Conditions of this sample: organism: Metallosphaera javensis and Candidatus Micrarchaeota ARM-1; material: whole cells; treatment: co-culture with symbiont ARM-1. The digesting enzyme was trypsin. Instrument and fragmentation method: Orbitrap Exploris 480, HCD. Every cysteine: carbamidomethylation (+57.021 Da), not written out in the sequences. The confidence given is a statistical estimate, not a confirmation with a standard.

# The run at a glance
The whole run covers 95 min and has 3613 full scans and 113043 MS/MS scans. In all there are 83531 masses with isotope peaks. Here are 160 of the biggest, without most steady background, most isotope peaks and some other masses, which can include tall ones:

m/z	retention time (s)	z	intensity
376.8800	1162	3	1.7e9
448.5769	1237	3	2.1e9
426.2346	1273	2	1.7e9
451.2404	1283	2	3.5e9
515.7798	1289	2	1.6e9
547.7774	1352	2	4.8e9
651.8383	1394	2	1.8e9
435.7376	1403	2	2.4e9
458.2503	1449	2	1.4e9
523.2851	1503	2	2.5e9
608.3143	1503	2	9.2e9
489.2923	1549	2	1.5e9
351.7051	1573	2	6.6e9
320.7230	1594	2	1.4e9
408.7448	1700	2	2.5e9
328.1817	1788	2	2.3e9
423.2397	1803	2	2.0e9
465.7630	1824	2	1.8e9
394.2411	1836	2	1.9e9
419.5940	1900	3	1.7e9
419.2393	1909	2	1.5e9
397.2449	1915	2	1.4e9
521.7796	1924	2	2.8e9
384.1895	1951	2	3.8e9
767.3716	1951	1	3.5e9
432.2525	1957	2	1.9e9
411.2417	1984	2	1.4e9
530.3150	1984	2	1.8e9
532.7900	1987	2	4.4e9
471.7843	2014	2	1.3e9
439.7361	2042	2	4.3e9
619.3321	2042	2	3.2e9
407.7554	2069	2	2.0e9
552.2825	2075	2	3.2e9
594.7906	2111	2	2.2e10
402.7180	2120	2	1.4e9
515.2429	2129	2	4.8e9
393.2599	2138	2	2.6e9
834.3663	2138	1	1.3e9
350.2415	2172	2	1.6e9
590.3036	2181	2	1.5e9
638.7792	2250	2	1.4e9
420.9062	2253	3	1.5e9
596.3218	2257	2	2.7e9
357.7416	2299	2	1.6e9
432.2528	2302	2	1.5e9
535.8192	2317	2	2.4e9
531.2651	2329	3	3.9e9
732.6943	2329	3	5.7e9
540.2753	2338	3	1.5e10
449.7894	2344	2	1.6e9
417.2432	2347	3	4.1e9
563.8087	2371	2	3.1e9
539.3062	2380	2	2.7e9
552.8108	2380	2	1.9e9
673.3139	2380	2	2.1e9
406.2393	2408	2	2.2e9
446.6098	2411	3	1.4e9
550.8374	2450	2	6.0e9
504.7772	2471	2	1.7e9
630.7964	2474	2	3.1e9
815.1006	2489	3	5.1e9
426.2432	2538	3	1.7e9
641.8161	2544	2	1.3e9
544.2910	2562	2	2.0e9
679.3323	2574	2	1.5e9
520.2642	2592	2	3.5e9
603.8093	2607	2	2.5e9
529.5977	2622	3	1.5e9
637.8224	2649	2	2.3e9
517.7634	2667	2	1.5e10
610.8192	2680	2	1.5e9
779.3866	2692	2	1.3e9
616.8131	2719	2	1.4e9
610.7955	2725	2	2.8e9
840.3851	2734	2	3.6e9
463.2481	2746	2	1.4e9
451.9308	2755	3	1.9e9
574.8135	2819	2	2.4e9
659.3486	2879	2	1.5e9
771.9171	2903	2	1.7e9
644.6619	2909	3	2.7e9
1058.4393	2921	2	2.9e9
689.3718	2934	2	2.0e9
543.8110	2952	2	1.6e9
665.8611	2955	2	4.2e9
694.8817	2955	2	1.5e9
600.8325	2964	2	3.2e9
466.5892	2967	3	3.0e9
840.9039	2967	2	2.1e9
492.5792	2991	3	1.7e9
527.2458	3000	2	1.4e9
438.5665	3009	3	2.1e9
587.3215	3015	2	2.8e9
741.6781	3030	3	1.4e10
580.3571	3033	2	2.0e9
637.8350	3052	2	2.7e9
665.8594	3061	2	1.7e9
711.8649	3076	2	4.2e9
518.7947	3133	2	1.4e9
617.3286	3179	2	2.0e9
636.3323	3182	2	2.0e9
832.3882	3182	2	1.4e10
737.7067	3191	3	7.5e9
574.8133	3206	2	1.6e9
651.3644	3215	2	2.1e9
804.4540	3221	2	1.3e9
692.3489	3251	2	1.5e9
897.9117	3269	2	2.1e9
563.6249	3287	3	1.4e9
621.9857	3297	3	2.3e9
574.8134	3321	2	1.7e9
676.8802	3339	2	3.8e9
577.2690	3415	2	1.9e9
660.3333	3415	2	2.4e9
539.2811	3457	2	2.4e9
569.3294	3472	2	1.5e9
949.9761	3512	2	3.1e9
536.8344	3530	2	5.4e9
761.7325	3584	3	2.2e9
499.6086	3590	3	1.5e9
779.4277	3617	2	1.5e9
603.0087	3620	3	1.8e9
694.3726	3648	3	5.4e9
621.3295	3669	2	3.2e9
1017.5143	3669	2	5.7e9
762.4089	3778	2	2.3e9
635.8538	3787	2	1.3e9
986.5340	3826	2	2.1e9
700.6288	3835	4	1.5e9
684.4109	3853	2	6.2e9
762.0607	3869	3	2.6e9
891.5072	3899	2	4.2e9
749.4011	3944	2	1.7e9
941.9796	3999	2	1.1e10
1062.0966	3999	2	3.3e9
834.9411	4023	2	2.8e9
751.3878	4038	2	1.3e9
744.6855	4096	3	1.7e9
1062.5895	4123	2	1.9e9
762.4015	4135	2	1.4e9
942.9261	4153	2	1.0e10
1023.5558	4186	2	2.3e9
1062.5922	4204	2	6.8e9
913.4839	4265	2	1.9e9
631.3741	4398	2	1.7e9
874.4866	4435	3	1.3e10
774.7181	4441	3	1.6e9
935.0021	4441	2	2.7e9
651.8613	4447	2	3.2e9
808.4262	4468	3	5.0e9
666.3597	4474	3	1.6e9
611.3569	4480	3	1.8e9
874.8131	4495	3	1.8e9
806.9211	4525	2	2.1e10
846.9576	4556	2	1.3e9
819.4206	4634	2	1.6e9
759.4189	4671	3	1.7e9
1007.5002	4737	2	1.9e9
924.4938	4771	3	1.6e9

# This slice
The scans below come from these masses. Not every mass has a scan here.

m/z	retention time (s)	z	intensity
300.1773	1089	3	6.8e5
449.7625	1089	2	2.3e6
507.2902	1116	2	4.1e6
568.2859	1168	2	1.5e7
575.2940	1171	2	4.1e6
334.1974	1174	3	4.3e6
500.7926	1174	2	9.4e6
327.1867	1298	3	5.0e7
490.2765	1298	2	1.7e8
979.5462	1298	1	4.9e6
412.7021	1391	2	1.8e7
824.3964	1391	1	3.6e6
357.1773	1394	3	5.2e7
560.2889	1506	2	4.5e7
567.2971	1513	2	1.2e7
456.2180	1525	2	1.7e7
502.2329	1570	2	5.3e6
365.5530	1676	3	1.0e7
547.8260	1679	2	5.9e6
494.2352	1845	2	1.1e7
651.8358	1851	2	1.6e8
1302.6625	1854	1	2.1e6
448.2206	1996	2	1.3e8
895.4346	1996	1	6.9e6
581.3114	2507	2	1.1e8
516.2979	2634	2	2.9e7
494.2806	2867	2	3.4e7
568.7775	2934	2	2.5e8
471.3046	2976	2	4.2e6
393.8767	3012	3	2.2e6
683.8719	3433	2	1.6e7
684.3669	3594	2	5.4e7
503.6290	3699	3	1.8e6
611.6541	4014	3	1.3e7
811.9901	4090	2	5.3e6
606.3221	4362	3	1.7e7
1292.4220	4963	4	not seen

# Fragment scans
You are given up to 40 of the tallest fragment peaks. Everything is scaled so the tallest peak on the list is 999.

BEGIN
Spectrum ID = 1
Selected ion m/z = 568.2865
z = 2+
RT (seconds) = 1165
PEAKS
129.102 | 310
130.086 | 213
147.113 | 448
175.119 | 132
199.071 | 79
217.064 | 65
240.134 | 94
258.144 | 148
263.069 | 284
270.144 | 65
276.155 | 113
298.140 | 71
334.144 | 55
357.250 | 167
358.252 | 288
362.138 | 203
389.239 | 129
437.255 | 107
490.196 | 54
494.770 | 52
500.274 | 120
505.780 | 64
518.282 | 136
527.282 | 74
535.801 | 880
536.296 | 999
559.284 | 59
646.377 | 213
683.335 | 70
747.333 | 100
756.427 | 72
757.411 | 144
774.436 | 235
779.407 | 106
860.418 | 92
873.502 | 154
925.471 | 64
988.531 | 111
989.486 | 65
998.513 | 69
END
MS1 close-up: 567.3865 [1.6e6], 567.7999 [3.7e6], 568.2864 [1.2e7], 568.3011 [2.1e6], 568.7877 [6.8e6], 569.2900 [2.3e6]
Leading candidate: M(+15.99)DVQKELEK
Probability correct: 0.99
Other contenders: none
Peak labels:
m/z 147.113: y1
m/z 129.102: y1-H2O
m/z 263.069: b2
m/z 774.436: y6
m/z 646.377: y5
m/z 130.086: y1-NH3
m/z 362.138: b3
m/z 873.502: y7
m/z 258.144: y2-H2O
m/z 757.411: y6-NH3
m/z 518.282: y4
m/z 389.239: y3
m/z 500.274: y4-H2O
m/z 276.155: y2
m/z 988.531: y8
m/z 437.255: y7^2
m/z 747.333: b6
m/z 860.418: b7
m/z 199.071: b2-CH4SO
m/z 756.427: y6-H2O
m/z 298.140: b3-CH4SO
m/z 683.335: b6-CH4SO
m/z 559.284: parent-H2O^2
m/z 334.144: a3
m/z 490.196: b4
m/z 494.770: y8^2

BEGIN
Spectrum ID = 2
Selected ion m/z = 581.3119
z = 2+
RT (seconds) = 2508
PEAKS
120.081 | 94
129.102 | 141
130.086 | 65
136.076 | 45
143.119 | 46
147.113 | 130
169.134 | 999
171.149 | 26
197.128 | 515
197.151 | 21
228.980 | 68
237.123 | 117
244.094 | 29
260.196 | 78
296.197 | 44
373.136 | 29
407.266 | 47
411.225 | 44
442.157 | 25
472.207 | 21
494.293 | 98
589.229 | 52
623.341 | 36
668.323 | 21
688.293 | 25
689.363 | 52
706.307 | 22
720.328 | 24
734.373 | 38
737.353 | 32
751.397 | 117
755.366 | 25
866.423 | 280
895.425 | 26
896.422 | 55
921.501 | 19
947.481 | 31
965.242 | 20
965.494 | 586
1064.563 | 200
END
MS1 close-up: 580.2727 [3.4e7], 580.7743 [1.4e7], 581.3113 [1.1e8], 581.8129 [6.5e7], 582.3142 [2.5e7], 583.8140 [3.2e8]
Leading candidate: no peptide assigned

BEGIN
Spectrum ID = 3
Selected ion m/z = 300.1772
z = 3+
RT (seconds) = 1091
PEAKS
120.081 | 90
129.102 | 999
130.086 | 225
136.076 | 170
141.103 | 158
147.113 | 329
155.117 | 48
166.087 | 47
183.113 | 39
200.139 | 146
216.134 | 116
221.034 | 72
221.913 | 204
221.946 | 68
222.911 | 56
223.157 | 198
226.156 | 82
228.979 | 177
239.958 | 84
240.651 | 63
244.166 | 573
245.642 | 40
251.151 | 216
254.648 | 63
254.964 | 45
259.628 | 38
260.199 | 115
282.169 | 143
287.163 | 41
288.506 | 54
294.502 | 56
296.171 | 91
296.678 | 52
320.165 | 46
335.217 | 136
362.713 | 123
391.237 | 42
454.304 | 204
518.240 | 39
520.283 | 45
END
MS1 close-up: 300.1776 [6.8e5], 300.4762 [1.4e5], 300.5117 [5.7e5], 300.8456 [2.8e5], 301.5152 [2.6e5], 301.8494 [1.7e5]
Leading candidate: HLKEMIK
Probability correct: 0.99
Other contenders: none
Peak labels:
m/z 129.102: y1-H2O
m/z 147.113: y1
m/z 130.086: y1-NH3
m/z 251.151: b2
m/z 223.157: a2
m/z 260.199: y2
m/z 254.648: b4^2
m/z 294.502: parent-NH3^3
m/z 320.165: b5^2
m/z 520.283: y4
m/z 391.237: y3
m/z 245.642: b4-H2O^2

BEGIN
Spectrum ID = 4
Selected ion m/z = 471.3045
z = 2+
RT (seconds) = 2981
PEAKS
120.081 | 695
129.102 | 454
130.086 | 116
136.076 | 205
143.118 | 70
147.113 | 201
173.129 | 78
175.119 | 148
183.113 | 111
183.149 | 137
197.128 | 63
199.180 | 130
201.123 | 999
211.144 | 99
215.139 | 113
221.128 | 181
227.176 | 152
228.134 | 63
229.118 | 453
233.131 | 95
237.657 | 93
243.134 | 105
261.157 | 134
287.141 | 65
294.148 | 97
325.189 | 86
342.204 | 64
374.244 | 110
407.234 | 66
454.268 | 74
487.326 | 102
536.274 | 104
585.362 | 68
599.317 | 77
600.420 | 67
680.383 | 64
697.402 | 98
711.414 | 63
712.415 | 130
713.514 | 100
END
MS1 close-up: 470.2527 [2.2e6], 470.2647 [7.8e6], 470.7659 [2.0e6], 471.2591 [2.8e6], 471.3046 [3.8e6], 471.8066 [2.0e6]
Leading candidate: VELIILNK
Probability correct: 0.50
Other contenders: VELIIINK (0.50)
I/L variants: identical fragment masses.
Peak labels for the first candidate:
m/z 201.123: a2
m/z 129.102: y1-H2O
m/z 229.118: b2
m/z 147.113: y1
m/z 261.157: y2
m/z 130.086: y1-NH3
m/z 374.244: y3
m/z 487.326: y4
m/z 342.204: b3

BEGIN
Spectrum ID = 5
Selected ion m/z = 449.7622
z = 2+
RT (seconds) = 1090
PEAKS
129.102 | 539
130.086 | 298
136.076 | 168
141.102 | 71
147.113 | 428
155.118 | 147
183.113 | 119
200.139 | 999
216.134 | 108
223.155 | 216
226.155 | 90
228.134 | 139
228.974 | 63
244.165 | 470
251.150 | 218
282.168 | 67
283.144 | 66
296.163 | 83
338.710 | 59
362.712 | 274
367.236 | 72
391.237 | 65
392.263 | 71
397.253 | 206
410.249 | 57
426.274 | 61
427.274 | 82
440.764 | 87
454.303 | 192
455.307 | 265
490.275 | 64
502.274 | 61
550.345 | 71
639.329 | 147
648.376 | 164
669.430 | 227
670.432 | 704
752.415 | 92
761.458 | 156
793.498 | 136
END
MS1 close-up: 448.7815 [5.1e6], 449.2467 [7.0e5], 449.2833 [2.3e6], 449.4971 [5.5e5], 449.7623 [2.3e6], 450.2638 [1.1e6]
Same neutral mass as scan 3, at another charge and at about the same time. Shared peaks include scan 3's b2, y1 and y3.
Leading candidate: HLKEMIK
Probability correct: 0.99
Other contenders: none
Peak labels:
m/z 129.102: y1-H2O
m/z 147.113: y1
m/z 130.086: y1-NH3
m/z 251.150: b2
m/z 223.155: a2
m/z 648.376: y5
m/z 761.458: y6
m/z 639.329: b5
m/z 752.415: b6
m/z 391.237: y3
m/z 490.275: b4-H2O
m/z 502.274: y4-H2O

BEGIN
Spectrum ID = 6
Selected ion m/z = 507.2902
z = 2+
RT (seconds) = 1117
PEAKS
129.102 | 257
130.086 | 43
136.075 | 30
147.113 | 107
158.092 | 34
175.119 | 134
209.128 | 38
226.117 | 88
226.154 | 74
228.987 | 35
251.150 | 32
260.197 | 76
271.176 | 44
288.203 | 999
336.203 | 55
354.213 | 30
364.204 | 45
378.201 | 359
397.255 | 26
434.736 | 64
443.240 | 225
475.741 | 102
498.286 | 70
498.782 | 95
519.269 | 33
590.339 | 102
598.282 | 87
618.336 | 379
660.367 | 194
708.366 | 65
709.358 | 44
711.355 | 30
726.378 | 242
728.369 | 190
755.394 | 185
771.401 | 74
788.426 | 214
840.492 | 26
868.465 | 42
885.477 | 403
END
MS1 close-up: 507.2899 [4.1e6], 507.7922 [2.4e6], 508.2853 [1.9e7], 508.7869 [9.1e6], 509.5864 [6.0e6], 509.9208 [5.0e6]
Leading candidate: KPQGTVDLR
Probability correct: 0.99
Other contenders: none
Peak labels:
m/z 288.203: y2
m/z 885.477: y8
m/z 726.378: b7
m/z 443.240: y8^2
m/z 788.426: y7
m/z 660.367: y6
m/z 175.119: y1
m/z 498.782: parent-NH3^2
m/z 226.117: internal PQ
m/z 598.282: internal PQGTVD
m/z 226.154: b2
m/z 771.401: y7-NH3
m/z 498.286: parent-H2O^2
m/z 708.366: b7-H2O
m/z 336.203: b3-H2O
m/z 271.176: y2-NH3
m/z 209.128: b2-NH3
m/z 158.092: y1-NH3
m/z 354.213: b3

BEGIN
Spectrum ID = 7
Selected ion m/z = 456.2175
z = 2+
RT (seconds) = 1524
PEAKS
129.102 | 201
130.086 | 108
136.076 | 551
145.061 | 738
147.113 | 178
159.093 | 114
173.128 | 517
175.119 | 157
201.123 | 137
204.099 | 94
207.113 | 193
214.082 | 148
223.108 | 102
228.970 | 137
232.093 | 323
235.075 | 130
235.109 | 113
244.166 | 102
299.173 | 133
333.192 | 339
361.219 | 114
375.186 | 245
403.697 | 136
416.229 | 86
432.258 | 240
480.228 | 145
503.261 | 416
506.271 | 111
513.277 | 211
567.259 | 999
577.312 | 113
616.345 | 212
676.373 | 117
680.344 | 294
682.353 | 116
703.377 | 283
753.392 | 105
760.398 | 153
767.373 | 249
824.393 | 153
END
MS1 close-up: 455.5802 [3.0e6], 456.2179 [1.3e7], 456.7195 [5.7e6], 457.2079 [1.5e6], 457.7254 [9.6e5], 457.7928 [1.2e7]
Leading candidate: SGSLSM(+15.99)WK
Probability correct: 0.99
Other contenders: none
Peak labels:
m/z 567.259: y4
m/z 145.061: b2
m/z 173.128: internal SL-CO
m/z 503.261: y4-CH4SO
m/z 333.192: y2
m/z 232.093: b3
m/z 680.344: y5
m/z 703.377: y6-CH4SO
m/z 767.373: y6
m/z 375.186: y6-H2O^2
m/z 616.345: y5-CH4SO
m/z 129.102: y1-H2O
m/z 147.113: y1
m/z 760.398: y7-CH4SO
m/z 824.393: y7
m/z 214.082: b3-H2O
m/z 480.228: y3
m/z 201.123: internal SL
m/z 403.697: y7-H2O^2
m/z 235.075: internal SM(+15.99)
m/z 159.093: immonium W
m/z 130.086: y1-NH3
m/z 204.099: a3
m/z 416.229: y3-CH4SO

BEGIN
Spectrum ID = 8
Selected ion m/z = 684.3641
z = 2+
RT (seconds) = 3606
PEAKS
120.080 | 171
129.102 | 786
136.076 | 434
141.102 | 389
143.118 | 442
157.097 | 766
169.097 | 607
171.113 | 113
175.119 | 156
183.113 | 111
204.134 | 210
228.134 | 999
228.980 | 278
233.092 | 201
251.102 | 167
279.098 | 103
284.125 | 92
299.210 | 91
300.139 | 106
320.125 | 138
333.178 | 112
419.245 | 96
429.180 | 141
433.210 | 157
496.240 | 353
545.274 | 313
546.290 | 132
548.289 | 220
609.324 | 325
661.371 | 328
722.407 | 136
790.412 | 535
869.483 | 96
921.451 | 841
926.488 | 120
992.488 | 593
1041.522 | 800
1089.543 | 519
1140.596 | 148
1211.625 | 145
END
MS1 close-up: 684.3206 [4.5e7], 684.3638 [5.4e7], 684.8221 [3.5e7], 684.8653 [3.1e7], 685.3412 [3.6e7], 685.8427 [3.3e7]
Leading candidate: GVAVN(+0.98)GFILYEGK
Probability correct: 0.99
Other contenders: none
Peak labels:
m/z 228.134: b3
m/z 1041.522: y9
m/z 129.102: a2
m/z 157.097: b2
m/z 143.118: internal VA-CO
m/z 136.076: immonium Y
m/z 496.240: y4
m/z 609.324: y5
m/z 204.134: y2
m/z 120.080: immonium F
m/z 433.210: internal N(+0.98)GFI
m/z 1140.596: y10
m/z 1211.625: y11
m/z 320.125: internal N(+0.98)GF
m/z 722.407: y6
m/z 926.488: y8
m/z 171.113: internal VA
m/z 333.178: y3
m/z 869.483: y7

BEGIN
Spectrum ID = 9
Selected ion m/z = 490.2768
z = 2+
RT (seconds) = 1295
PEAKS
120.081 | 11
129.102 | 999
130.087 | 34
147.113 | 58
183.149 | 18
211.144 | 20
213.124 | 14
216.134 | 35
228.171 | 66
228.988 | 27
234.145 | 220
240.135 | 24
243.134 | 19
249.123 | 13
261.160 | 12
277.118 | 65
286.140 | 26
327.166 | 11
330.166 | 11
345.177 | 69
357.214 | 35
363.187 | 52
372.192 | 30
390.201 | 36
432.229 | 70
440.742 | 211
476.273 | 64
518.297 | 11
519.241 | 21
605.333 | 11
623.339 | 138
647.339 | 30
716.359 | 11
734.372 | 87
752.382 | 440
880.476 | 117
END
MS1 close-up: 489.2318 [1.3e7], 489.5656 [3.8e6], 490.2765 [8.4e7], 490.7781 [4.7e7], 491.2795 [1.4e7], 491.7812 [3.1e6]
Leading candidate: VKEFLESK
Probability correct: 0.99
Other contenders: none
Peak labels:
m/z 129.102: y1-H2O
m/z 752.382: y6
m/z 234.145: y2
m/z 440.742: y7^2
m/z 623.339: y5
m/z 880.476: y7
m/z 734.372: y6-H2O
m/z 432.229: y7-NH3^2
m/z 345.177: y3-H2O
m/z 228.171: b2
m/z 277.118: internal EF
m/z 476.273: y4
m/z 147.113: y1
m/z 363.187: y3
m/z 390.201: internal EFL
m/z 357.214: b3
m/z 216.134: y2-H2O
m/z 130.087: y1-NH3
m/z 372.192: internal EFL-H2O
m/z 519.241: internal EFLE
m/z 211.144: b2-NH3
m/z 243.134: internal LE
m/z 249.123: internal EF-CO
m/z 261.160: internal FL
m/z 518.297: internal KEFL
m/z 605.333: y5-H2O
m/z 120.081: immonium F
m/z 330.166: internal LES

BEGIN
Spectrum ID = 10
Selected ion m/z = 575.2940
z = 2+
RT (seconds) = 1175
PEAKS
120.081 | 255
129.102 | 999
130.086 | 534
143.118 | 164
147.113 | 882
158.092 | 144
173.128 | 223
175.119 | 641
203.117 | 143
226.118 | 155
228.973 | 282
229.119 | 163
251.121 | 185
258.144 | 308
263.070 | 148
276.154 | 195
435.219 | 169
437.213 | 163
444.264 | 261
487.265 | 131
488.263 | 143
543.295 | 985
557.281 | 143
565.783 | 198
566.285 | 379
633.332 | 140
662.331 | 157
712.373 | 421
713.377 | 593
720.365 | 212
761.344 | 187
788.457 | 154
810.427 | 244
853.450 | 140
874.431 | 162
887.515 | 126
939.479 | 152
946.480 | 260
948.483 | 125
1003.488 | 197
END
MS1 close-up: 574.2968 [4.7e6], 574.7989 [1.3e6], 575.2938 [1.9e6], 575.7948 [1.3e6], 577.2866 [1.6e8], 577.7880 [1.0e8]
Compared with scan 1, this peptide measures about 14.01 Da heavier. Shared peaks include that scan's b2, y1 and y2. Moved by the same mass, divided by the ion's charge: scan 1's b6 to 761.344, b7 to 874.431, y6 to 788.457, y7 to 887.515, y7^2 to 444.264.
Leading candidate: M(+15.99)DVQK(+14.02)ELEK
Probability correct: 0.65
Other contenders: M(+15.99)DVQKE(+14.02)LEK (0.20)
The doubt is over which residue is modified.
Peak labels for the first candidate:
m/z 129.102: y1-H2O
m/z 543.295: parent-CH4SO^2
m/z 147.113: y1
m/z 130.086: y1-NH3
m/z 566.285: parent-H2O^2
m/z 258.144: y2-H2O
m/z 444.264: y7^2
m/z 1003.488: b8
m/z 276.154: y2
m/z 761.344: b6
m/z 874.431: b7
m/z 788.457: y6
m/z 939.479: b8-CH4SO
m/z 263.070: b2
m/z 887.515: y7

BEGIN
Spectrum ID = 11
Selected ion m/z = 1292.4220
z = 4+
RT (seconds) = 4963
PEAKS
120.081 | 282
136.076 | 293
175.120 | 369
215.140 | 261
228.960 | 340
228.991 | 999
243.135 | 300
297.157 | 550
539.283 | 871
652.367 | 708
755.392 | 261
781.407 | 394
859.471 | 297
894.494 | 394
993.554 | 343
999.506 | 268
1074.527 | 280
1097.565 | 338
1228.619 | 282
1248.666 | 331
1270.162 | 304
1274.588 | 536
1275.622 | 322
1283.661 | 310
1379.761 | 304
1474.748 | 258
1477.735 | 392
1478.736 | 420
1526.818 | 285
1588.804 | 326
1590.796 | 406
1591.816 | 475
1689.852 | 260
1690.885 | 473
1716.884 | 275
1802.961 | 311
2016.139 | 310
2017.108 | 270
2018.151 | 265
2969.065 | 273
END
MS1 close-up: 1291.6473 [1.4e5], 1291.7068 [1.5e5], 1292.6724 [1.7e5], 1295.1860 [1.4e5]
Leading candidate: no peptide assigned

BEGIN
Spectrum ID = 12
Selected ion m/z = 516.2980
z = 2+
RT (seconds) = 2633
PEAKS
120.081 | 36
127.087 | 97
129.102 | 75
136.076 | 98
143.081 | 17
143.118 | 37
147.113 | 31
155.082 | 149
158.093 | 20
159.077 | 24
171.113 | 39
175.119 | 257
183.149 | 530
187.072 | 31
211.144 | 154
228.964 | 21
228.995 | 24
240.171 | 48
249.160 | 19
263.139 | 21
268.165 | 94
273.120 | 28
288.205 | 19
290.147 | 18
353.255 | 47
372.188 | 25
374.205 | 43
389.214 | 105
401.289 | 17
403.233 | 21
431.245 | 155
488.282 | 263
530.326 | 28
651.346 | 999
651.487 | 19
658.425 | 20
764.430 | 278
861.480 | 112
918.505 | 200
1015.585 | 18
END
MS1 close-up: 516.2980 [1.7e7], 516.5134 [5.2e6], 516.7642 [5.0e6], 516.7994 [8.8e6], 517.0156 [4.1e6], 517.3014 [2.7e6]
Leading candidate: LGPIYVVDR
Probability correct: 0.99
Other contenders: none
Peak labels:
m/z 651.346: y5
m/z 183.149: internal PI-CO
m/z 764.430: y6
m/z 488.282: y4
m/z 175.119: y1
m/z 918.505: y8
m/z 431.245: y7^2
m/z 211.144: internal PI
m/z 155.082: internal GP
m/z 861.480: y7
m/z 389.214: y3
m/z 136.076: immonium Y
m/z 127.087: internal GP-CO
m/z 268.165: b3
m/z 240.171: a3
m/z 374.205: y6-NH3^2
m/z 171.113: b2
m/z 143.118: a2
m/z 273.120: y2-NH3
m/z 372.188: y3-NH3
m/z 263.139: internal YV
m/z 158.093: y1-NH3
m/z 290.147: y2

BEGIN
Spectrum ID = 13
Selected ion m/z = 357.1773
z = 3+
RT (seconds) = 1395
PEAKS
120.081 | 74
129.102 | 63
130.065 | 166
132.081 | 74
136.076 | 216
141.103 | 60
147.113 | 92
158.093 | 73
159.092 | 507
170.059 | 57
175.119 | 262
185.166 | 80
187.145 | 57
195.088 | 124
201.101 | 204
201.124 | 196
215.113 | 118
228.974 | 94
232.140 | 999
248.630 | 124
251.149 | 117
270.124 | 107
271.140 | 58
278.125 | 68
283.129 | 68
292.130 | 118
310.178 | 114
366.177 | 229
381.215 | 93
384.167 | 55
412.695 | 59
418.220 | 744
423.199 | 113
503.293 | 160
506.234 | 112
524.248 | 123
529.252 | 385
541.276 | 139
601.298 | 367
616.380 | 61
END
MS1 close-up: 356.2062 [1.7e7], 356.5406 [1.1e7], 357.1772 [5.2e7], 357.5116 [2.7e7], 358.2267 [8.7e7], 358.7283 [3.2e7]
Leading candidate: DLHGTQWGR
Probability correct: 0.99
Other contenders: none
Peak labels:
m/z 232.140: y2
m/z 418.220: y3
m/z 159.092: immonium W
m/z 529.252: y4-NH3
m/z 175.119: y1
m/z 366.177: b3
m/z 201.101: y3-NH3^2
m/z 201.124: a2
m/z 195.088: internal HG
m/z 524.248: b5
m/z 215.113: y2-NH3
m/z 251.149: internal LH
m/z 423.199: b4
m/z 506.234: b5-H2O
m/z 158.093: y1-NH3
m/z 412.695: y7-NH3^2

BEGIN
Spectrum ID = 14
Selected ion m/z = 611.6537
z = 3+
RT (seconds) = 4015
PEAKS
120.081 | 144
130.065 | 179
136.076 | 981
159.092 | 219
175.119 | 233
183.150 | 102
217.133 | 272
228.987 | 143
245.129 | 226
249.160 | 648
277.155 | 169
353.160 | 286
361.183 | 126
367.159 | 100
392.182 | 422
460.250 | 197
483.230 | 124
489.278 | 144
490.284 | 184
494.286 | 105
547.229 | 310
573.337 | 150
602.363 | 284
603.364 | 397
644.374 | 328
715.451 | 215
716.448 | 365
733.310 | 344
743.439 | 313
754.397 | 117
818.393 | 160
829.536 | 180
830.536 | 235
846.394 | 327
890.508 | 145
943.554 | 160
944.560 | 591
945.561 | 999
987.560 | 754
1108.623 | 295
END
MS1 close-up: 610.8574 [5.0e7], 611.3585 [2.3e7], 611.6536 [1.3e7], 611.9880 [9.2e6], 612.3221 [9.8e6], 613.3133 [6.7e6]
Leading candidate: RAGM(+15.99)DWIPFVAIAGE(+14.02)R(+14.02)
Probability correct: 0.85
Other contenders: none
Peak labels:
m/z 987.560: y9
m/z 733.310: b6
m/z 644.374: y6
m/z 846.394: b7
m/z 743.439: y7
m/z 547.229: b5
m/z 159.092: immonium W
m/z 460.250: y4
m/z 818.393: a7
m/z 573.337: y5
m/z 890.508: y8
m/z 120.081: immonium F
m/z 483.230: b5-CH4SO
m/z 494.286: y9^2
m/z 367.159: b6^2

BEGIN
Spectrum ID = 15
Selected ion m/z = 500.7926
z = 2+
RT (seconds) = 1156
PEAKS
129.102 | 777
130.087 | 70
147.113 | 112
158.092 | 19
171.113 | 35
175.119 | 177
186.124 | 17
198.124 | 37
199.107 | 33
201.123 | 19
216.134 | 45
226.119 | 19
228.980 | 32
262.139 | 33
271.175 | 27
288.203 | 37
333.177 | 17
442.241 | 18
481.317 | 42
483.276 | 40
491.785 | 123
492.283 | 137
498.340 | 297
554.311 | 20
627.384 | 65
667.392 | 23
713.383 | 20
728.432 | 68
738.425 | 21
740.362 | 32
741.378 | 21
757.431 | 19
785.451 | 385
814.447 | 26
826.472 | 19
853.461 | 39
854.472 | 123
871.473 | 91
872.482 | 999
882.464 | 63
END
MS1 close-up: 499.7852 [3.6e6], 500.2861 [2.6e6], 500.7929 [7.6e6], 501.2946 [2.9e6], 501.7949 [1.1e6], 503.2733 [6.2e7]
Leading candidate: KSGTEPIIR
Probability correct: 0.99
Other contenders: none
Peak labels:
m/z 872.482: y8
m/z 785.451: y7
m/z 498.340: y4
m/z 175.119: y1
m/z 492.283: parent-NH3^2
m/z 854.472: y8-H2O
m/z 491.785: parent-H2O^2
m/z 728.432: y6
m/z 627.384: y5
m/z 216.134: b2
m/z 481.317: y4-NH3
m/z 198.124: b2-H2O
m/z 288.203: y2
m/z 199.107: b2-NH3
m/z 271.175: y2-NH3
m/z 713.383: b7
m/z 158.092: y1-NH3
m/z 826.472: b8

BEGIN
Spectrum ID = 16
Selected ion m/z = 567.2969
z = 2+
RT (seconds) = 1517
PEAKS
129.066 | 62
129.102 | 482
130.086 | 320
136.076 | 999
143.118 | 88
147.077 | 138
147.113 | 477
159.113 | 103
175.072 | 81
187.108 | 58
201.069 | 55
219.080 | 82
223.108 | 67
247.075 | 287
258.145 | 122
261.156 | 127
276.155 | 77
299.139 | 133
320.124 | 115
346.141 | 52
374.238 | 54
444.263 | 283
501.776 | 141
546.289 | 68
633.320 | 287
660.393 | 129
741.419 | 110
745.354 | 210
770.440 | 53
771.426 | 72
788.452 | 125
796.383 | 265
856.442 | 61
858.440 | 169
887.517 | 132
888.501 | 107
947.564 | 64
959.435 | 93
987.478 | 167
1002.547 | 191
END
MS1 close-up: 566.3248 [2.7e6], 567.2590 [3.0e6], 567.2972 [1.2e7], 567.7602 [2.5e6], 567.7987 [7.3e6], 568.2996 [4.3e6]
Compared with scan 1, this peptide measures about 1.98 Da lighter. Recurring here: scan 1's y1 and y2. Shifted by that mass: that scan's b6 to 745.354, b7 to 858.440.
Leading candidate: MDVQK(+14.02)ELEK
Probability correct: 0.65
Other contenders: MDVQKE(+14.02)LEK (0.20)
The doubt is over which residue is modified.
Peak labels for the first candidate:
m/z 129.102: y1-H2O
m/z 147.113: y1
m/z 130.086: y1-NH3
m/z 247.075: b2
m/z 444.263: y7^2
m/z 745.354: b6
m/z 1002.547: y8
m/z 858.440: b7
m/z 987.478: b8
m/z 501.776: y8^2
m/z 887.517: y7
m/z 660.393: y5
m/z 788.452: y6
m/z 258.145: y2-H2O
m/z 219.080: a2
m/z 276.155: y2
m/z 771.426: y6-NH3
m/z 770.440: y6-H2O
m/z 346.141: b3

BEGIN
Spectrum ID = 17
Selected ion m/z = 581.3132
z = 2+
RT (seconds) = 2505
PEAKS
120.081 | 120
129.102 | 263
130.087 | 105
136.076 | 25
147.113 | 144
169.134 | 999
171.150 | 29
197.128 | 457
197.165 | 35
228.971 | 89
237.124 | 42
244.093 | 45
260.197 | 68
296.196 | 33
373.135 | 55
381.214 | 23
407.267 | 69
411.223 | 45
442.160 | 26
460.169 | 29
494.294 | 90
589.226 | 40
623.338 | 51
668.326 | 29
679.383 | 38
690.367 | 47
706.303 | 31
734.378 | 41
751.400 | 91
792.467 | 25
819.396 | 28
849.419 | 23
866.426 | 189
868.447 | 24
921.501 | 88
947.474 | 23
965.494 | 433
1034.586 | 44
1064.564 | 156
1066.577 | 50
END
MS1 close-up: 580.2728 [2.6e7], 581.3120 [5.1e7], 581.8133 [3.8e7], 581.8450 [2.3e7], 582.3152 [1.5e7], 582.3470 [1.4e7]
Leading candidate: unidentified

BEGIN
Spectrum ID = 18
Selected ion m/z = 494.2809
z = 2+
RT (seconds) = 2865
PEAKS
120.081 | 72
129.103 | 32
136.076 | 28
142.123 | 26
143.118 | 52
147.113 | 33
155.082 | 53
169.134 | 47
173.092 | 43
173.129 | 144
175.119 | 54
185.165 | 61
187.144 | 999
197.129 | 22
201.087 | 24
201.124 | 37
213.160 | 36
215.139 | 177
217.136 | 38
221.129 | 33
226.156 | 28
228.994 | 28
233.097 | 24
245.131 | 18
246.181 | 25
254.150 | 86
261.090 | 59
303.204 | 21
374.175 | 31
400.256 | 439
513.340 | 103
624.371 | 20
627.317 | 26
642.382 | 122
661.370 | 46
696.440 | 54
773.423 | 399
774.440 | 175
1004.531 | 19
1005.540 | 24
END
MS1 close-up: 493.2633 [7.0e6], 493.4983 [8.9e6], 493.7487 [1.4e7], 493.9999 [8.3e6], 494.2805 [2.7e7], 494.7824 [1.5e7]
Leading candidate: TLMEIPGVK
Probability correct: 0.99
Other contenders: none
Peak labels:
m/z 187.144: a2
m/z 400.256: y4
m/z 773.423: y7
m/z 215.139: b2
m/z 642.382: y6
m/z 513.340: y5
m/z 254.150: internal PGV
m/z 261.090: internal ME
m/z 155.082: internal PG
m/z 217.136: internal LM-CO
m/z 147.113: y1
m/z 129.103: y1-H2O
m/z 374.175: internal LME
m/z 246.181: y2
m/z 233.097: internal ME-CO
m/z 197.129: b2-H2O
m/z 303.204: y3
m/z 624.371: y6-H2O
m/z 245.131: internal LM

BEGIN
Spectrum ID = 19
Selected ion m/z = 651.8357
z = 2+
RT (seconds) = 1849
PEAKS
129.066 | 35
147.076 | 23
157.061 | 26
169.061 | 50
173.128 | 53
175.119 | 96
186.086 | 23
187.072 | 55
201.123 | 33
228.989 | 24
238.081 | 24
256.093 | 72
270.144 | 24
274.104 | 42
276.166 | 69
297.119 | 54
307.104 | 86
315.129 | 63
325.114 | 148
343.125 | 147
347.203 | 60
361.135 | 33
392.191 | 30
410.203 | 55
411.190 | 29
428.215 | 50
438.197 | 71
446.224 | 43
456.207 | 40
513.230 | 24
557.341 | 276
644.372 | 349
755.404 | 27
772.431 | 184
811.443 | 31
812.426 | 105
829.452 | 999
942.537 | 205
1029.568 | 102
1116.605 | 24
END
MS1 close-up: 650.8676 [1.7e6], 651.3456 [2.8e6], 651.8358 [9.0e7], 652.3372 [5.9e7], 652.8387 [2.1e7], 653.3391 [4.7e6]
Leading candidate: EGSSLGQSPLATR
Probability correct: 0.99
Other contenders: none
Peak labels:
m/z 829.452: y8
m/z 644.372: y6
m/z 557.341: y5
m/z 942.537: y9
m/z 772.431: y7
m/z 343.125: b4-H2O
m/z 812.426: y8-NH3
m/z 1029.568: y10
m/z 175.119: y1
m/z 256.093: b3-H2O
m/z 276.166: y2
m/z 347.203: y3
m/z 187.072: b2
m/z 173.128: internal SL-CO
m/z 169.061: b2-H2O
m/z 274.104: b3
m/z 456.207: b5-H2O
m/z 201.123: internal SL
m/z 361.135: b4
m/z 811.443: y8-H2O
m/z 755.404: y7-NH3
m/z 1116.605: y11
m/z 513.230: b6-H2O
m/z 186.086: internal GQ

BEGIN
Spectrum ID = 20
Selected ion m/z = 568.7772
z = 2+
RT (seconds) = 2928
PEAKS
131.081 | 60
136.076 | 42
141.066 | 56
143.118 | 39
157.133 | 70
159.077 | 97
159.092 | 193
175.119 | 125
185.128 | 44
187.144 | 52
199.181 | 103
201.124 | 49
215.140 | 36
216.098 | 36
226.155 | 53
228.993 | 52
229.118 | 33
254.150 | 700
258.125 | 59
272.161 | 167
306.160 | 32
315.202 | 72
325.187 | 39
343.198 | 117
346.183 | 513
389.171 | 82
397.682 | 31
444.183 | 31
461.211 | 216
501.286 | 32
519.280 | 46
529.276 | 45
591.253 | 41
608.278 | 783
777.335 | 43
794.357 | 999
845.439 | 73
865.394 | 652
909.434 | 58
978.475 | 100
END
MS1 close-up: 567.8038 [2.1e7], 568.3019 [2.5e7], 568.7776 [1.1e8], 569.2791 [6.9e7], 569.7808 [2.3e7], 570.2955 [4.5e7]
Leading candidate: GTLAWFDGNR
Probability correct: 0.99
Other contenders: none
Peak labels:
m/z 794.357: y6
m/z 608.278: y5
m/z 254.150: b3-H2O
m/z 865.394: y7
m/z 346.183: y3
m/z 461.211: y4
m/z 159.092: immonium W
m/z 272.161: b3
m/z 175.119: y1
m/z 343.198: b4
m/z 978.475: y8
m/z 159.077: b2
m/z 389.171: y6-NH3^2
m/z 315.202: a4
m/z 157.133: internal LA-CO
m/z 131.081: a2
m/z 258.125: internal AW
m/z 141.066: b2-H2O
m/z 187.144: internal TL-CO
m/z 529.276: b5
m/z 185.128: internal LA
m/z 777.335: y6-NH3
m/z 591.253: y5-NH3
m/z 325.187: b4-H2O
m/z 215.140: internal TL
m/z 444.183: y4-NH3
m/z 397.682: y6^2

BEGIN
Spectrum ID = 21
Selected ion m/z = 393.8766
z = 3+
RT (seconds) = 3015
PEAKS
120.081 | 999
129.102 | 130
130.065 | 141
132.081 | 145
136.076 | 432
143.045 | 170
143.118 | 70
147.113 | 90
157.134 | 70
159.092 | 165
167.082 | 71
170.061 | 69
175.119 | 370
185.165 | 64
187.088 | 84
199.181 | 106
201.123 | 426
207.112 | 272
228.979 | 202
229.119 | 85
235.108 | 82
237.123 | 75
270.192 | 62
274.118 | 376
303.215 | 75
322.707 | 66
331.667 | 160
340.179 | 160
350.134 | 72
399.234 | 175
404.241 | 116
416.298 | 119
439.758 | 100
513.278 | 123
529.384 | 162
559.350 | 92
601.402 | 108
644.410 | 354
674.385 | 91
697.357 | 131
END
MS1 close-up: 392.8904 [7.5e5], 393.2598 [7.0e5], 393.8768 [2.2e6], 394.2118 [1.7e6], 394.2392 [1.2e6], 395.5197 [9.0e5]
Leading candidate: DWAYDLIKR
Probability correct: 0.98
Other contenders: none
Peak labels:
m/z 136.076: immonium Y
m/z 274.118: a2
m/z 175.119: y1
m/z 644.410: y5
m/z 159.092: immonium W
m/z 529.384: y4
m/z 416.298: y3
m/z 404.241: y6^2
m/z 439.758: y7^2
m/z 303.215: y2
m/z 350.134: internal AYD
m/z 322.707: y5^2

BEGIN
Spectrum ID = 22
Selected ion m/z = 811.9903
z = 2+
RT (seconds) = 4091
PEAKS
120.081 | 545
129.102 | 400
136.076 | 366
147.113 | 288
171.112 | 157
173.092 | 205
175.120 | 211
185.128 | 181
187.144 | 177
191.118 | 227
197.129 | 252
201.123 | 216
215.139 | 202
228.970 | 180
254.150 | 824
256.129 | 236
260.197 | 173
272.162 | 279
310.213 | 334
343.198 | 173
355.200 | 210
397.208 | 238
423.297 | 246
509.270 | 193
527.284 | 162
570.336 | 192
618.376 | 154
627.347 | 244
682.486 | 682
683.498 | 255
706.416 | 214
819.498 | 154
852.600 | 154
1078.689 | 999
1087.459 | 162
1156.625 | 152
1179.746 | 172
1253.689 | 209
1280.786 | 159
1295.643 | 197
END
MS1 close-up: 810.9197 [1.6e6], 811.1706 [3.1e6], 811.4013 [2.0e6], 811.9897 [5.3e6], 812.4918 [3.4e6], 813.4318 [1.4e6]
Leading candidate: ATVATTPEGIPVIILK
Probability correct: 0.99
Other contenders: none
Peak labels:
m/z 1078.689: y10
m/z 254.150: b3-H2O
m/z 682.486: y6
m/z 129.102: y1-H2O
m/z 310.213: internal IPV
m/z 147.113: y1
m/z 272.162: b3
m/z 423.297: internal IPVI
m/z 397.208: internal PEGI
m/z 173.092: b2
m/z 260.197: y2
m/z 343.198: b4
m/z 1179.746: y11
m/z 527.284: b6-H2O
m/z 1280.786: y12
m/z 852.600: y8

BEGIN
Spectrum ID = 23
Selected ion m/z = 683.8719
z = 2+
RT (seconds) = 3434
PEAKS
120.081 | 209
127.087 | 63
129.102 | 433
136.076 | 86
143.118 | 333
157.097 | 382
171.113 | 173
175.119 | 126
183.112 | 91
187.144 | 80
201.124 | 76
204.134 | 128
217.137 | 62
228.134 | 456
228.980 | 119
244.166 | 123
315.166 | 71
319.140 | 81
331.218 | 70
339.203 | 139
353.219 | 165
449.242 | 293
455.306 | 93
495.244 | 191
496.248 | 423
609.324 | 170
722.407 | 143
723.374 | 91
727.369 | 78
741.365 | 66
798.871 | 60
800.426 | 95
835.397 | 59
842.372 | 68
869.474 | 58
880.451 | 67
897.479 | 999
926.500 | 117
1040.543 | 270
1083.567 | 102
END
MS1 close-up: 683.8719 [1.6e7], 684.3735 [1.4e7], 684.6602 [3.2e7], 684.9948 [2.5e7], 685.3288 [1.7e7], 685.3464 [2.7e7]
Against scan 8, this peptide measures about 0.98 Da lighter. Recurring here: that scan's b2, b3, y2, y5, y6, y7 and y8. Shifted by that mass: that scan's y9 to 1040.543.
Leading candidate: GVAVNGFILYEGK
Probability correct: 0.99
Other contenders: none
Peak labels:
m/z 228.134: b3
m/z 129.102: a2
m/z 157.097: b2
m/z 143.118: internal VA-CO
m/z 1040.543: y9
m/z 120.081: immonium F
m/z 171.113: internal VA
m/z 609.324: y5
m/z 722.407: y6
m/z 204.134: y2
m/z 926.500: y8
m/z 136.076: immonium Y
m/z 319.140: internal NGF
m/z 315.166: y3-H2O
m/z 869.474: y7

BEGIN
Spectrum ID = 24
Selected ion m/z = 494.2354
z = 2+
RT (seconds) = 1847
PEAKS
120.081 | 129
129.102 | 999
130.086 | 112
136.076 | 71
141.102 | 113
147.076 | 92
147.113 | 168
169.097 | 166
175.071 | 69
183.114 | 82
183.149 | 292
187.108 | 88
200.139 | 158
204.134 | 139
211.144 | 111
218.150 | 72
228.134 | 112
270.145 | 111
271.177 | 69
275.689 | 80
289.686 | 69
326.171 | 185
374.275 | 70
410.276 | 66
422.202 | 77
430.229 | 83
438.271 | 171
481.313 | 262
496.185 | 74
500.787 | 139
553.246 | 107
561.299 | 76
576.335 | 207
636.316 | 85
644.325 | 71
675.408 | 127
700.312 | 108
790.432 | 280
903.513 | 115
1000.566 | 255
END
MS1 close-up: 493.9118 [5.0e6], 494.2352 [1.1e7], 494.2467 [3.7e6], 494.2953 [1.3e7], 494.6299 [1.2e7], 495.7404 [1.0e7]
Leading candidate: SSLFMAM(+15.99)KG
Probability correct: 0.90
Other contenders: SSLFM(+15.99)AMKG (0.10)
The doubt is over which residue is modified.
Peak labels for the first candidate:
m/z 204.134: y2
m/z 120.081: immonium F
m/z 270.145: b3-H2O
m/z 700.312: y6
m/z 553.246: y5
m/z 147.076: a2
m/z 187.108: y2-NH3
m/z 636.316: y6-CH4SO
m/z 422.202: y4
m/z 175.071: b2
Another precursor seems to contribute: AKAPLPLDVSDKVK/3 at m/z 494.30, with y1 147.113, b2 200.139, b3 271.177, y3 374.275, b5 481.313, y5 576.335, y7 790.432, y8 903.513, y9 1000.566

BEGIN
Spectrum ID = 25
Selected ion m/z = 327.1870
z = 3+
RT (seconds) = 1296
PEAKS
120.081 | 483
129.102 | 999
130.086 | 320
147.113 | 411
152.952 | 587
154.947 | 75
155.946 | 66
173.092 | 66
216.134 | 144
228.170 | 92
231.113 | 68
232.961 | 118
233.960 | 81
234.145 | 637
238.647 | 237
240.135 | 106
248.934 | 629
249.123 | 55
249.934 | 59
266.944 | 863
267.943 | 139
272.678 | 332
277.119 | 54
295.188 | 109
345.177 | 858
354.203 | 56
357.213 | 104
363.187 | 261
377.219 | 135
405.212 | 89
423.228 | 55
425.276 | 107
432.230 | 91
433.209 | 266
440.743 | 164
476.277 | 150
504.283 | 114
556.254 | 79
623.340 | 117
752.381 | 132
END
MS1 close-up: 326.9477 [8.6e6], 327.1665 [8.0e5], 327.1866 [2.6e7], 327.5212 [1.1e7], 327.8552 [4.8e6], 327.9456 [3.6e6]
The same neutral mass as scan 9, at another charge and at about the same time. Recurring here: scan 9's b2, b3, y1, y2, y3, y5, y6 and y7^2.
Leading candidate: VKEFLESK
Probability correct: 0.99
Other contenders: none
Peak labels:
m/z 129.102: y1-H2O
m/z 345.177: y3-H2O
m/z 234.145: y2
m/z 120.081: immonium F
m/z 147.113: y1
m/z 130.086: y1-NH3
m/z 363.187: y3
m/z 440.743: y7^2
m/z 216.134: y2-H2O
m/z 752.381: y6
m/z 623.340: y5
m/z 504.283: b4
m/z 357.213: b3
m/z 228.170: b2
m/z 432.230: y7-NH3^2
m/z 405.212: internal KEF
m/z 173.092: y3-H2O^2
m/z 249.123: internal EF-CO
m/z 277.119: internal EF

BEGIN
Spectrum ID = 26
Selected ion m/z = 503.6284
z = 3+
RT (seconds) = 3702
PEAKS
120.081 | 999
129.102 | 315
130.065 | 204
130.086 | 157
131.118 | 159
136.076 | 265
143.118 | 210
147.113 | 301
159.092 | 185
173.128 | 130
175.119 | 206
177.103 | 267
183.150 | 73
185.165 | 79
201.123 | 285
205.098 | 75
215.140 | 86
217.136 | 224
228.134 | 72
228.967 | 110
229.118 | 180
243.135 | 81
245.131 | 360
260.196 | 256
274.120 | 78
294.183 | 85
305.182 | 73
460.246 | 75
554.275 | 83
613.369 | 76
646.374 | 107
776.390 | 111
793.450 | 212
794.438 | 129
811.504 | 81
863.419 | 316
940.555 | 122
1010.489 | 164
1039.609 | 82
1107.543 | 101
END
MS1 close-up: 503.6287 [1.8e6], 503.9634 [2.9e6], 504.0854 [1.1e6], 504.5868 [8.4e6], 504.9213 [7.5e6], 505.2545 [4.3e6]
Leading candidate: LQDIVELYKIFK
Probability correct: 0.90
Other contenders: none
Peak labels:
m/z 120.081: immonium F
m/z 129.102: y1-H2O
m/z 147.113: y1
m/z 136.076: immonium Y
m/z 793.450: b7-H2O
m/z 130.086: y1-NH3
m/z 794.438: b7-NH3
m/z 940.555: y7
m/z 294.183: y2
m/z 1039.609: y8
m/z 811.504: y6

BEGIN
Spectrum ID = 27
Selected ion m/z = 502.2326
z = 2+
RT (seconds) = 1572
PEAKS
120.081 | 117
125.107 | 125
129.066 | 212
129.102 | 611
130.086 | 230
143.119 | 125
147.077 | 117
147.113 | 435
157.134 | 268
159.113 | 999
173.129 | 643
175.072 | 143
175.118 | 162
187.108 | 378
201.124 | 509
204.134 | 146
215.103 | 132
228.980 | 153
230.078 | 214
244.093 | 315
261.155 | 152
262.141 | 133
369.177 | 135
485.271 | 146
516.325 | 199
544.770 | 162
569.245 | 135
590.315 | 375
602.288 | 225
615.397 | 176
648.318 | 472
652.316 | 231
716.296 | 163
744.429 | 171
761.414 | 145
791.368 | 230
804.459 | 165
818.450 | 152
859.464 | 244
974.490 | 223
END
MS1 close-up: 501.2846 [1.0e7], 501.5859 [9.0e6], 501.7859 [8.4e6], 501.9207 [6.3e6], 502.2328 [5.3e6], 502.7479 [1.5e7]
Against scan 24, the neutral mass is about 15.99 Da heavier. Shared peaks include scan 24's b2 and y2. Moved by the same mass: that scan's y5 to 569.245.
Leading candidate: SSLFM(+15.99)AM(+15.99)KG
Probability correct: 0.90
Other contenders: none
Peak labels:
m/z 187.108: y2-NH3
m/z 652.316: y6-CH4SO
m/z 204.134: y2
m/z 175.072: b2
m/z 569.245: y5
m/z 120.081: immonium F
m/z 147.077: a2

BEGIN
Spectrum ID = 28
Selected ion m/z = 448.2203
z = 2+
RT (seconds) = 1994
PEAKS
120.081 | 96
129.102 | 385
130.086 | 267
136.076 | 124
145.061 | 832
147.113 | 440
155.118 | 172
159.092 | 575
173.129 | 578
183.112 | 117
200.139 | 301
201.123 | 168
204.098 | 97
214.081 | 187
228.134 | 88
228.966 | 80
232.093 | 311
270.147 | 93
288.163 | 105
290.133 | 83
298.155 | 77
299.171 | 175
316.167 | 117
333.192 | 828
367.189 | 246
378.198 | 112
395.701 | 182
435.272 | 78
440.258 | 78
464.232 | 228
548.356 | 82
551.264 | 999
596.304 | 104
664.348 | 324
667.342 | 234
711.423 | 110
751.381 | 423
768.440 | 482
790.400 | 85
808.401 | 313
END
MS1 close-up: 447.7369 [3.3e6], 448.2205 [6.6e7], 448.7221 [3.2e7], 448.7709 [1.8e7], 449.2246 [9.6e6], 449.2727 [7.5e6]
Compared with scan 7, the neutral mass is about 15.99 Da lighter. The peaks in common include scan 7's b2, b3, y1 and y2. Moved by the same mass: scan 7's y3 to 464.232, y4 to 551.264, y5 to 664.348, y6 to 751.381, y7 to 808.401.
Leading candidate: SGSLSMWK
Probability correct: 0.99
Other contenders: none
Peak labels:
m/z 551.264: y4
m/z 145.061: b2
m/z 333.192: y2
m/z 173.129: internal SL-CO
m/z 159.092: immonium W
m/z 147.113: y1
m/z 751.381: y6
m/z 129.102: y1-H2O
m/z 664.348: y5
m/z 808.401: y7
m/z 232.093: b3
m/z 130.086: y1-NH3
m/z 367.189: y6-H2O^2
m/z 464.232: y3
m/z 214.081: b3-H2O
m/z 395.701: y7-H2O^2
m/z 201.123: internal SL
m/z 316.167: y2-NH3
m/z 183.112: internal SL-H2O
m/z 204.098: a3

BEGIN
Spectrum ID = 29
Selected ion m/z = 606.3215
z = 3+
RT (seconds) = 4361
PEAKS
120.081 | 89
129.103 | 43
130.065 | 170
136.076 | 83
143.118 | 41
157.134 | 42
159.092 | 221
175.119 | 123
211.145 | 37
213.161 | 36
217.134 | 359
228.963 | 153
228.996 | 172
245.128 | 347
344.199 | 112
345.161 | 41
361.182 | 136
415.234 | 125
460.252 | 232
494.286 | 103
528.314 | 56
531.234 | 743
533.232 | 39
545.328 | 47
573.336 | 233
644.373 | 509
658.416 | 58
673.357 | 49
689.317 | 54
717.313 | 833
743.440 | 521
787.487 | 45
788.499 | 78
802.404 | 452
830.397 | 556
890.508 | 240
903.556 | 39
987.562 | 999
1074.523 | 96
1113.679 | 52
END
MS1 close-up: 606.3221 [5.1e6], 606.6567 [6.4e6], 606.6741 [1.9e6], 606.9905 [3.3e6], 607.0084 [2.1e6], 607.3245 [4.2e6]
Relative to scan 14, the neutral mass is about 16.00 Da lighter. Recurring here: scan 14's y4, y5, y6, y7, y8, y9 and y9^2. Moved by the same mass: that scan's b5 to 531.234, b6 to 717.313, b7 to 830.397.
Leading candidate: RAGMDWIPFVAIAGE(+14.02)R(+14.02)
Probability correct: 0.85
Other contenders: none
Peak labels:
m/z 987.562: y9
m/z 717.313: b6
m/z 531.234: b5
m/z 830.397: b7
m/z 743.440: y7
m/z 644.373: y6
m/z 802.404: a7
m/z 217.134: internal PF-CO
m/z 245.128: internal PF
m/z 890.508: y8
m/z 573.336: y5
m/z 460.252: y4
m/z 159.092: immonium W
m/z 415.234: internal PFVA
m/z 344.199: internal PFV
m/z 494.286: y9^2
m/z 1074.523: b9
m/z 120.081: immonium F
m/z 689.317: a6
m/z 211.145: internal IP

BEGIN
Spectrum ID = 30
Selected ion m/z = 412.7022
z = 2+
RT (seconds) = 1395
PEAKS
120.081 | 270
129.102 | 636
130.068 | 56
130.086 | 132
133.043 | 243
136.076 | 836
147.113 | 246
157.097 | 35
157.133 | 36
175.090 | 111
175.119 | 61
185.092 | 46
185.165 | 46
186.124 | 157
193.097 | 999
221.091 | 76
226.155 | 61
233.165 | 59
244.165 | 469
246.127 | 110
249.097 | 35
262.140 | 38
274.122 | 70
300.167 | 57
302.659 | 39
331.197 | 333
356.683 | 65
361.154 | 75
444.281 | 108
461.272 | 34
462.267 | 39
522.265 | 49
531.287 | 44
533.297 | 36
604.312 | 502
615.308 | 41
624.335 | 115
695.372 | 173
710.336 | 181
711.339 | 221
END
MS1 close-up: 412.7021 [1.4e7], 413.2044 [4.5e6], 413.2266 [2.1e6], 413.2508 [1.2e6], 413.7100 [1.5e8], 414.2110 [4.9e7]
Leading candidate: GYCISPK
Probability correct: 0.98
Other contenders: none
Peak labels:
m/z 193.097: a2
m/z 136.076: immonium Y
m/z 129.102: y1-H2O
m/z 604.312: y5
m/z 244.165: y2
m/z 331.197: y3
m/z 147.113: y1
m/z 133.043: immonium C(cam)
m/z 130.086: y1-NH3
m/z 246.127: internal CI-CO
m/z 444.281: y4
m/z 221.091: b2
m/z 361.154: internal CIS
m/z 274.122: internal CI
m/z 226.155: y2-H2O
m/z 185.092: internal SP
m/z 302.659: y5^2
m/z 157.097: internal SP-CO

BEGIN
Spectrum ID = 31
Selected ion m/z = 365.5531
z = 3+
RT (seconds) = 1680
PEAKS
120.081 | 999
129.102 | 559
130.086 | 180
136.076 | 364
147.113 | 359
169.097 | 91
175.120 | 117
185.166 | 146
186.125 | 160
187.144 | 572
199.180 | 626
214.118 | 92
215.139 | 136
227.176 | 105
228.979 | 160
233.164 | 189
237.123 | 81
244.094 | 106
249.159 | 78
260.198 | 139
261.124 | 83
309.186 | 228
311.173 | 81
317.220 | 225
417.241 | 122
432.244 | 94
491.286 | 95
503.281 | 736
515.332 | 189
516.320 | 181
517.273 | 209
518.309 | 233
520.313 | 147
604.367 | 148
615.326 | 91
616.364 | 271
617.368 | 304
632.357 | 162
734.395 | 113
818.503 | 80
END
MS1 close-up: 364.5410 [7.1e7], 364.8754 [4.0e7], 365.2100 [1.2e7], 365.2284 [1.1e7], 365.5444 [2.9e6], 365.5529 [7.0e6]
Leading candidate: IYTILSEKK
Probability correct: 0.90
Other contenders: none
Peak labels:
m/z 129.102: y1-H2O
m/z 136.076: immonium Y
m/z 147.113: y1
m/z 130.086: y1-NH3
m/z 604.367: b5
m/z 491.286: b4
m/z 818.503: y7
m/z 249.159: a2

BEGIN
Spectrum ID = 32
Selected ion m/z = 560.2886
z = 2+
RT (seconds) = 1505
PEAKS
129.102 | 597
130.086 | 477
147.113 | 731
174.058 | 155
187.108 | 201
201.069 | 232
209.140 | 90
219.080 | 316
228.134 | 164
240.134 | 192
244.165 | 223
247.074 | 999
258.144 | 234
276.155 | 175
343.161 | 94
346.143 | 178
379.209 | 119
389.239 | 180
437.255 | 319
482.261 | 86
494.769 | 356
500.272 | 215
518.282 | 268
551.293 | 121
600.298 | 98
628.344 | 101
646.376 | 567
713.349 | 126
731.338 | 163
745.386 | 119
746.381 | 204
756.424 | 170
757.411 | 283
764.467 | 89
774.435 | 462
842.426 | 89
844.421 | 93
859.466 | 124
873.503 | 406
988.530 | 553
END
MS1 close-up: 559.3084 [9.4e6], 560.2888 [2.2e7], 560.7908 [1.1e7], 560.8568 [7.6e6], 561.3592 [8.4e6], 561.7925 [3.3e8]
Against scan 1, the neutral mass is about 16.00 Da lighter. The peaks in common include scan 1's y3, y4, y5, y6, y7, y7^2, y8 and y8^2. Shifted by that mass: scan 1's b2 to 247.074, b3 to 346.143, b6 to 731.338, b7 to 844.421.
Leading candidate: MDVQKELEK
Probability correct: 0.99
Other contenders: none
Peak labels:
m/z 247.074: b2
m/z 147.113: y1
m/z 129.102: y1-H2O
m/z 646.376: y5
m/z 988.530: y8
m/z 130.086: y1-NH3
m/z 774.435: y6
m/z 873.503: y7
m/z 494.769: y8^2
m/z 437.255: y7^2
m/z 219.080: a2
m/z 757.411: y6-NH3
m/z 518.282: y4
m/z 258.144: y2-H2O
m/z 500.272: y4-H2O
m/z 389.239: y3
m/z 346.143: b3
m/z 276.155: y2
m/z 756.424: y6-H2O
m/z 228.134: internal VQ
m/z 731.338: b6
m/z 379.209: y6-NH3^2
m/z 343.161: internal DVQ
m/z 844.421: b7

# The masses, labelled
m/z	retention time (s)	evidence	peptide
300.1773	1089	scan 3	HLKEMIK
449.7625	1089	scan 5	HLKEMIK
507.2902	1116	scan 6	KPQGTVDLR
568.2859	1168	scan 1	M(+15.99)DVQKELEK
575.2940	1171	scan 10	M(+15.99)DVQK(+14.02)ELEK (site uncertain)
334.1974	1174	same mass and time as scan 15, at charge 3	KSGTEPIIR
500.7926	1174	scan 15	KSGTEPIIR
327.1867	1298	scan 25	VKEFLESK
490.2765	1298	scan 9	VKEFLESK
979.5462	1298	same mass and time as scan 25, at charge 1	VKEFLESK
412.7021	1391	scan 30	GYCISPK
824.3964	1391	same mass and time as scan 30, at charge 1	GYCISPK
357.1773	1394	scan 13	DLHGTQWGR
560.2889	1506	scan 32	MDVQKELEK
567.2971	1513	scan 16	MDVQK(+14.02)ELEK (site uncertain)
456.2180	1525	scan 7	SGSLSM(+15.99)WK
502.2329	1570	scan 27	SSLFM(+15.99)AM(+15.99)KG
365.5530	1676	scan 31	IYTILSEKK
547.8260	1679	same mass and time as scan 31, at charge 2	IYTILSEKK
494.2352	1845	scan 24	SSLFMAM(+15.99)KG (site uncertain)
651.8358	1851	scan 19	EGSSLGQSPLATR
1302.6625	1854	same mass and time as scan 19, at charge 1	EGSSLGQSPLATR
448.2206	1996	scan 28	SGSLSMWK
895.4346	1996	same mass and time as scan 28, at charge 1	SGSLSMWK
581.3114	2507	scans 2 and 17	unknown
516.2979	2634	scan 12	LGPIYVVDR
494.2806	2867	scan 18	TLMEIPGVK
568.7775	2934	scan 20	GTLAWFDGNR
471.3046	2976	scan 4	VELIILNK (I or L uncertain)
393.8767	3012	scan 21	DWAYDLIKR
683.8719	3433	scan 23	GVAVNGFILYEGK
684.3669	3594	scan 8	GVAVN(+0.98)GFILYEGK
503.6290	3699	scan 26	LQDIVELYKIFK
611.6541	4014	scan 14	RAGM(+15.99)DWIPFVAIAGE(+14.02)R(+14.02)
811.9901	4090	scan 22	ATVATTPEGIPVIILK
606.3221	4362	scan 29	RAGMDWIPFVAIAGE(+14.02)R(+14.02)
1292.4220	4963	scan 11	unknown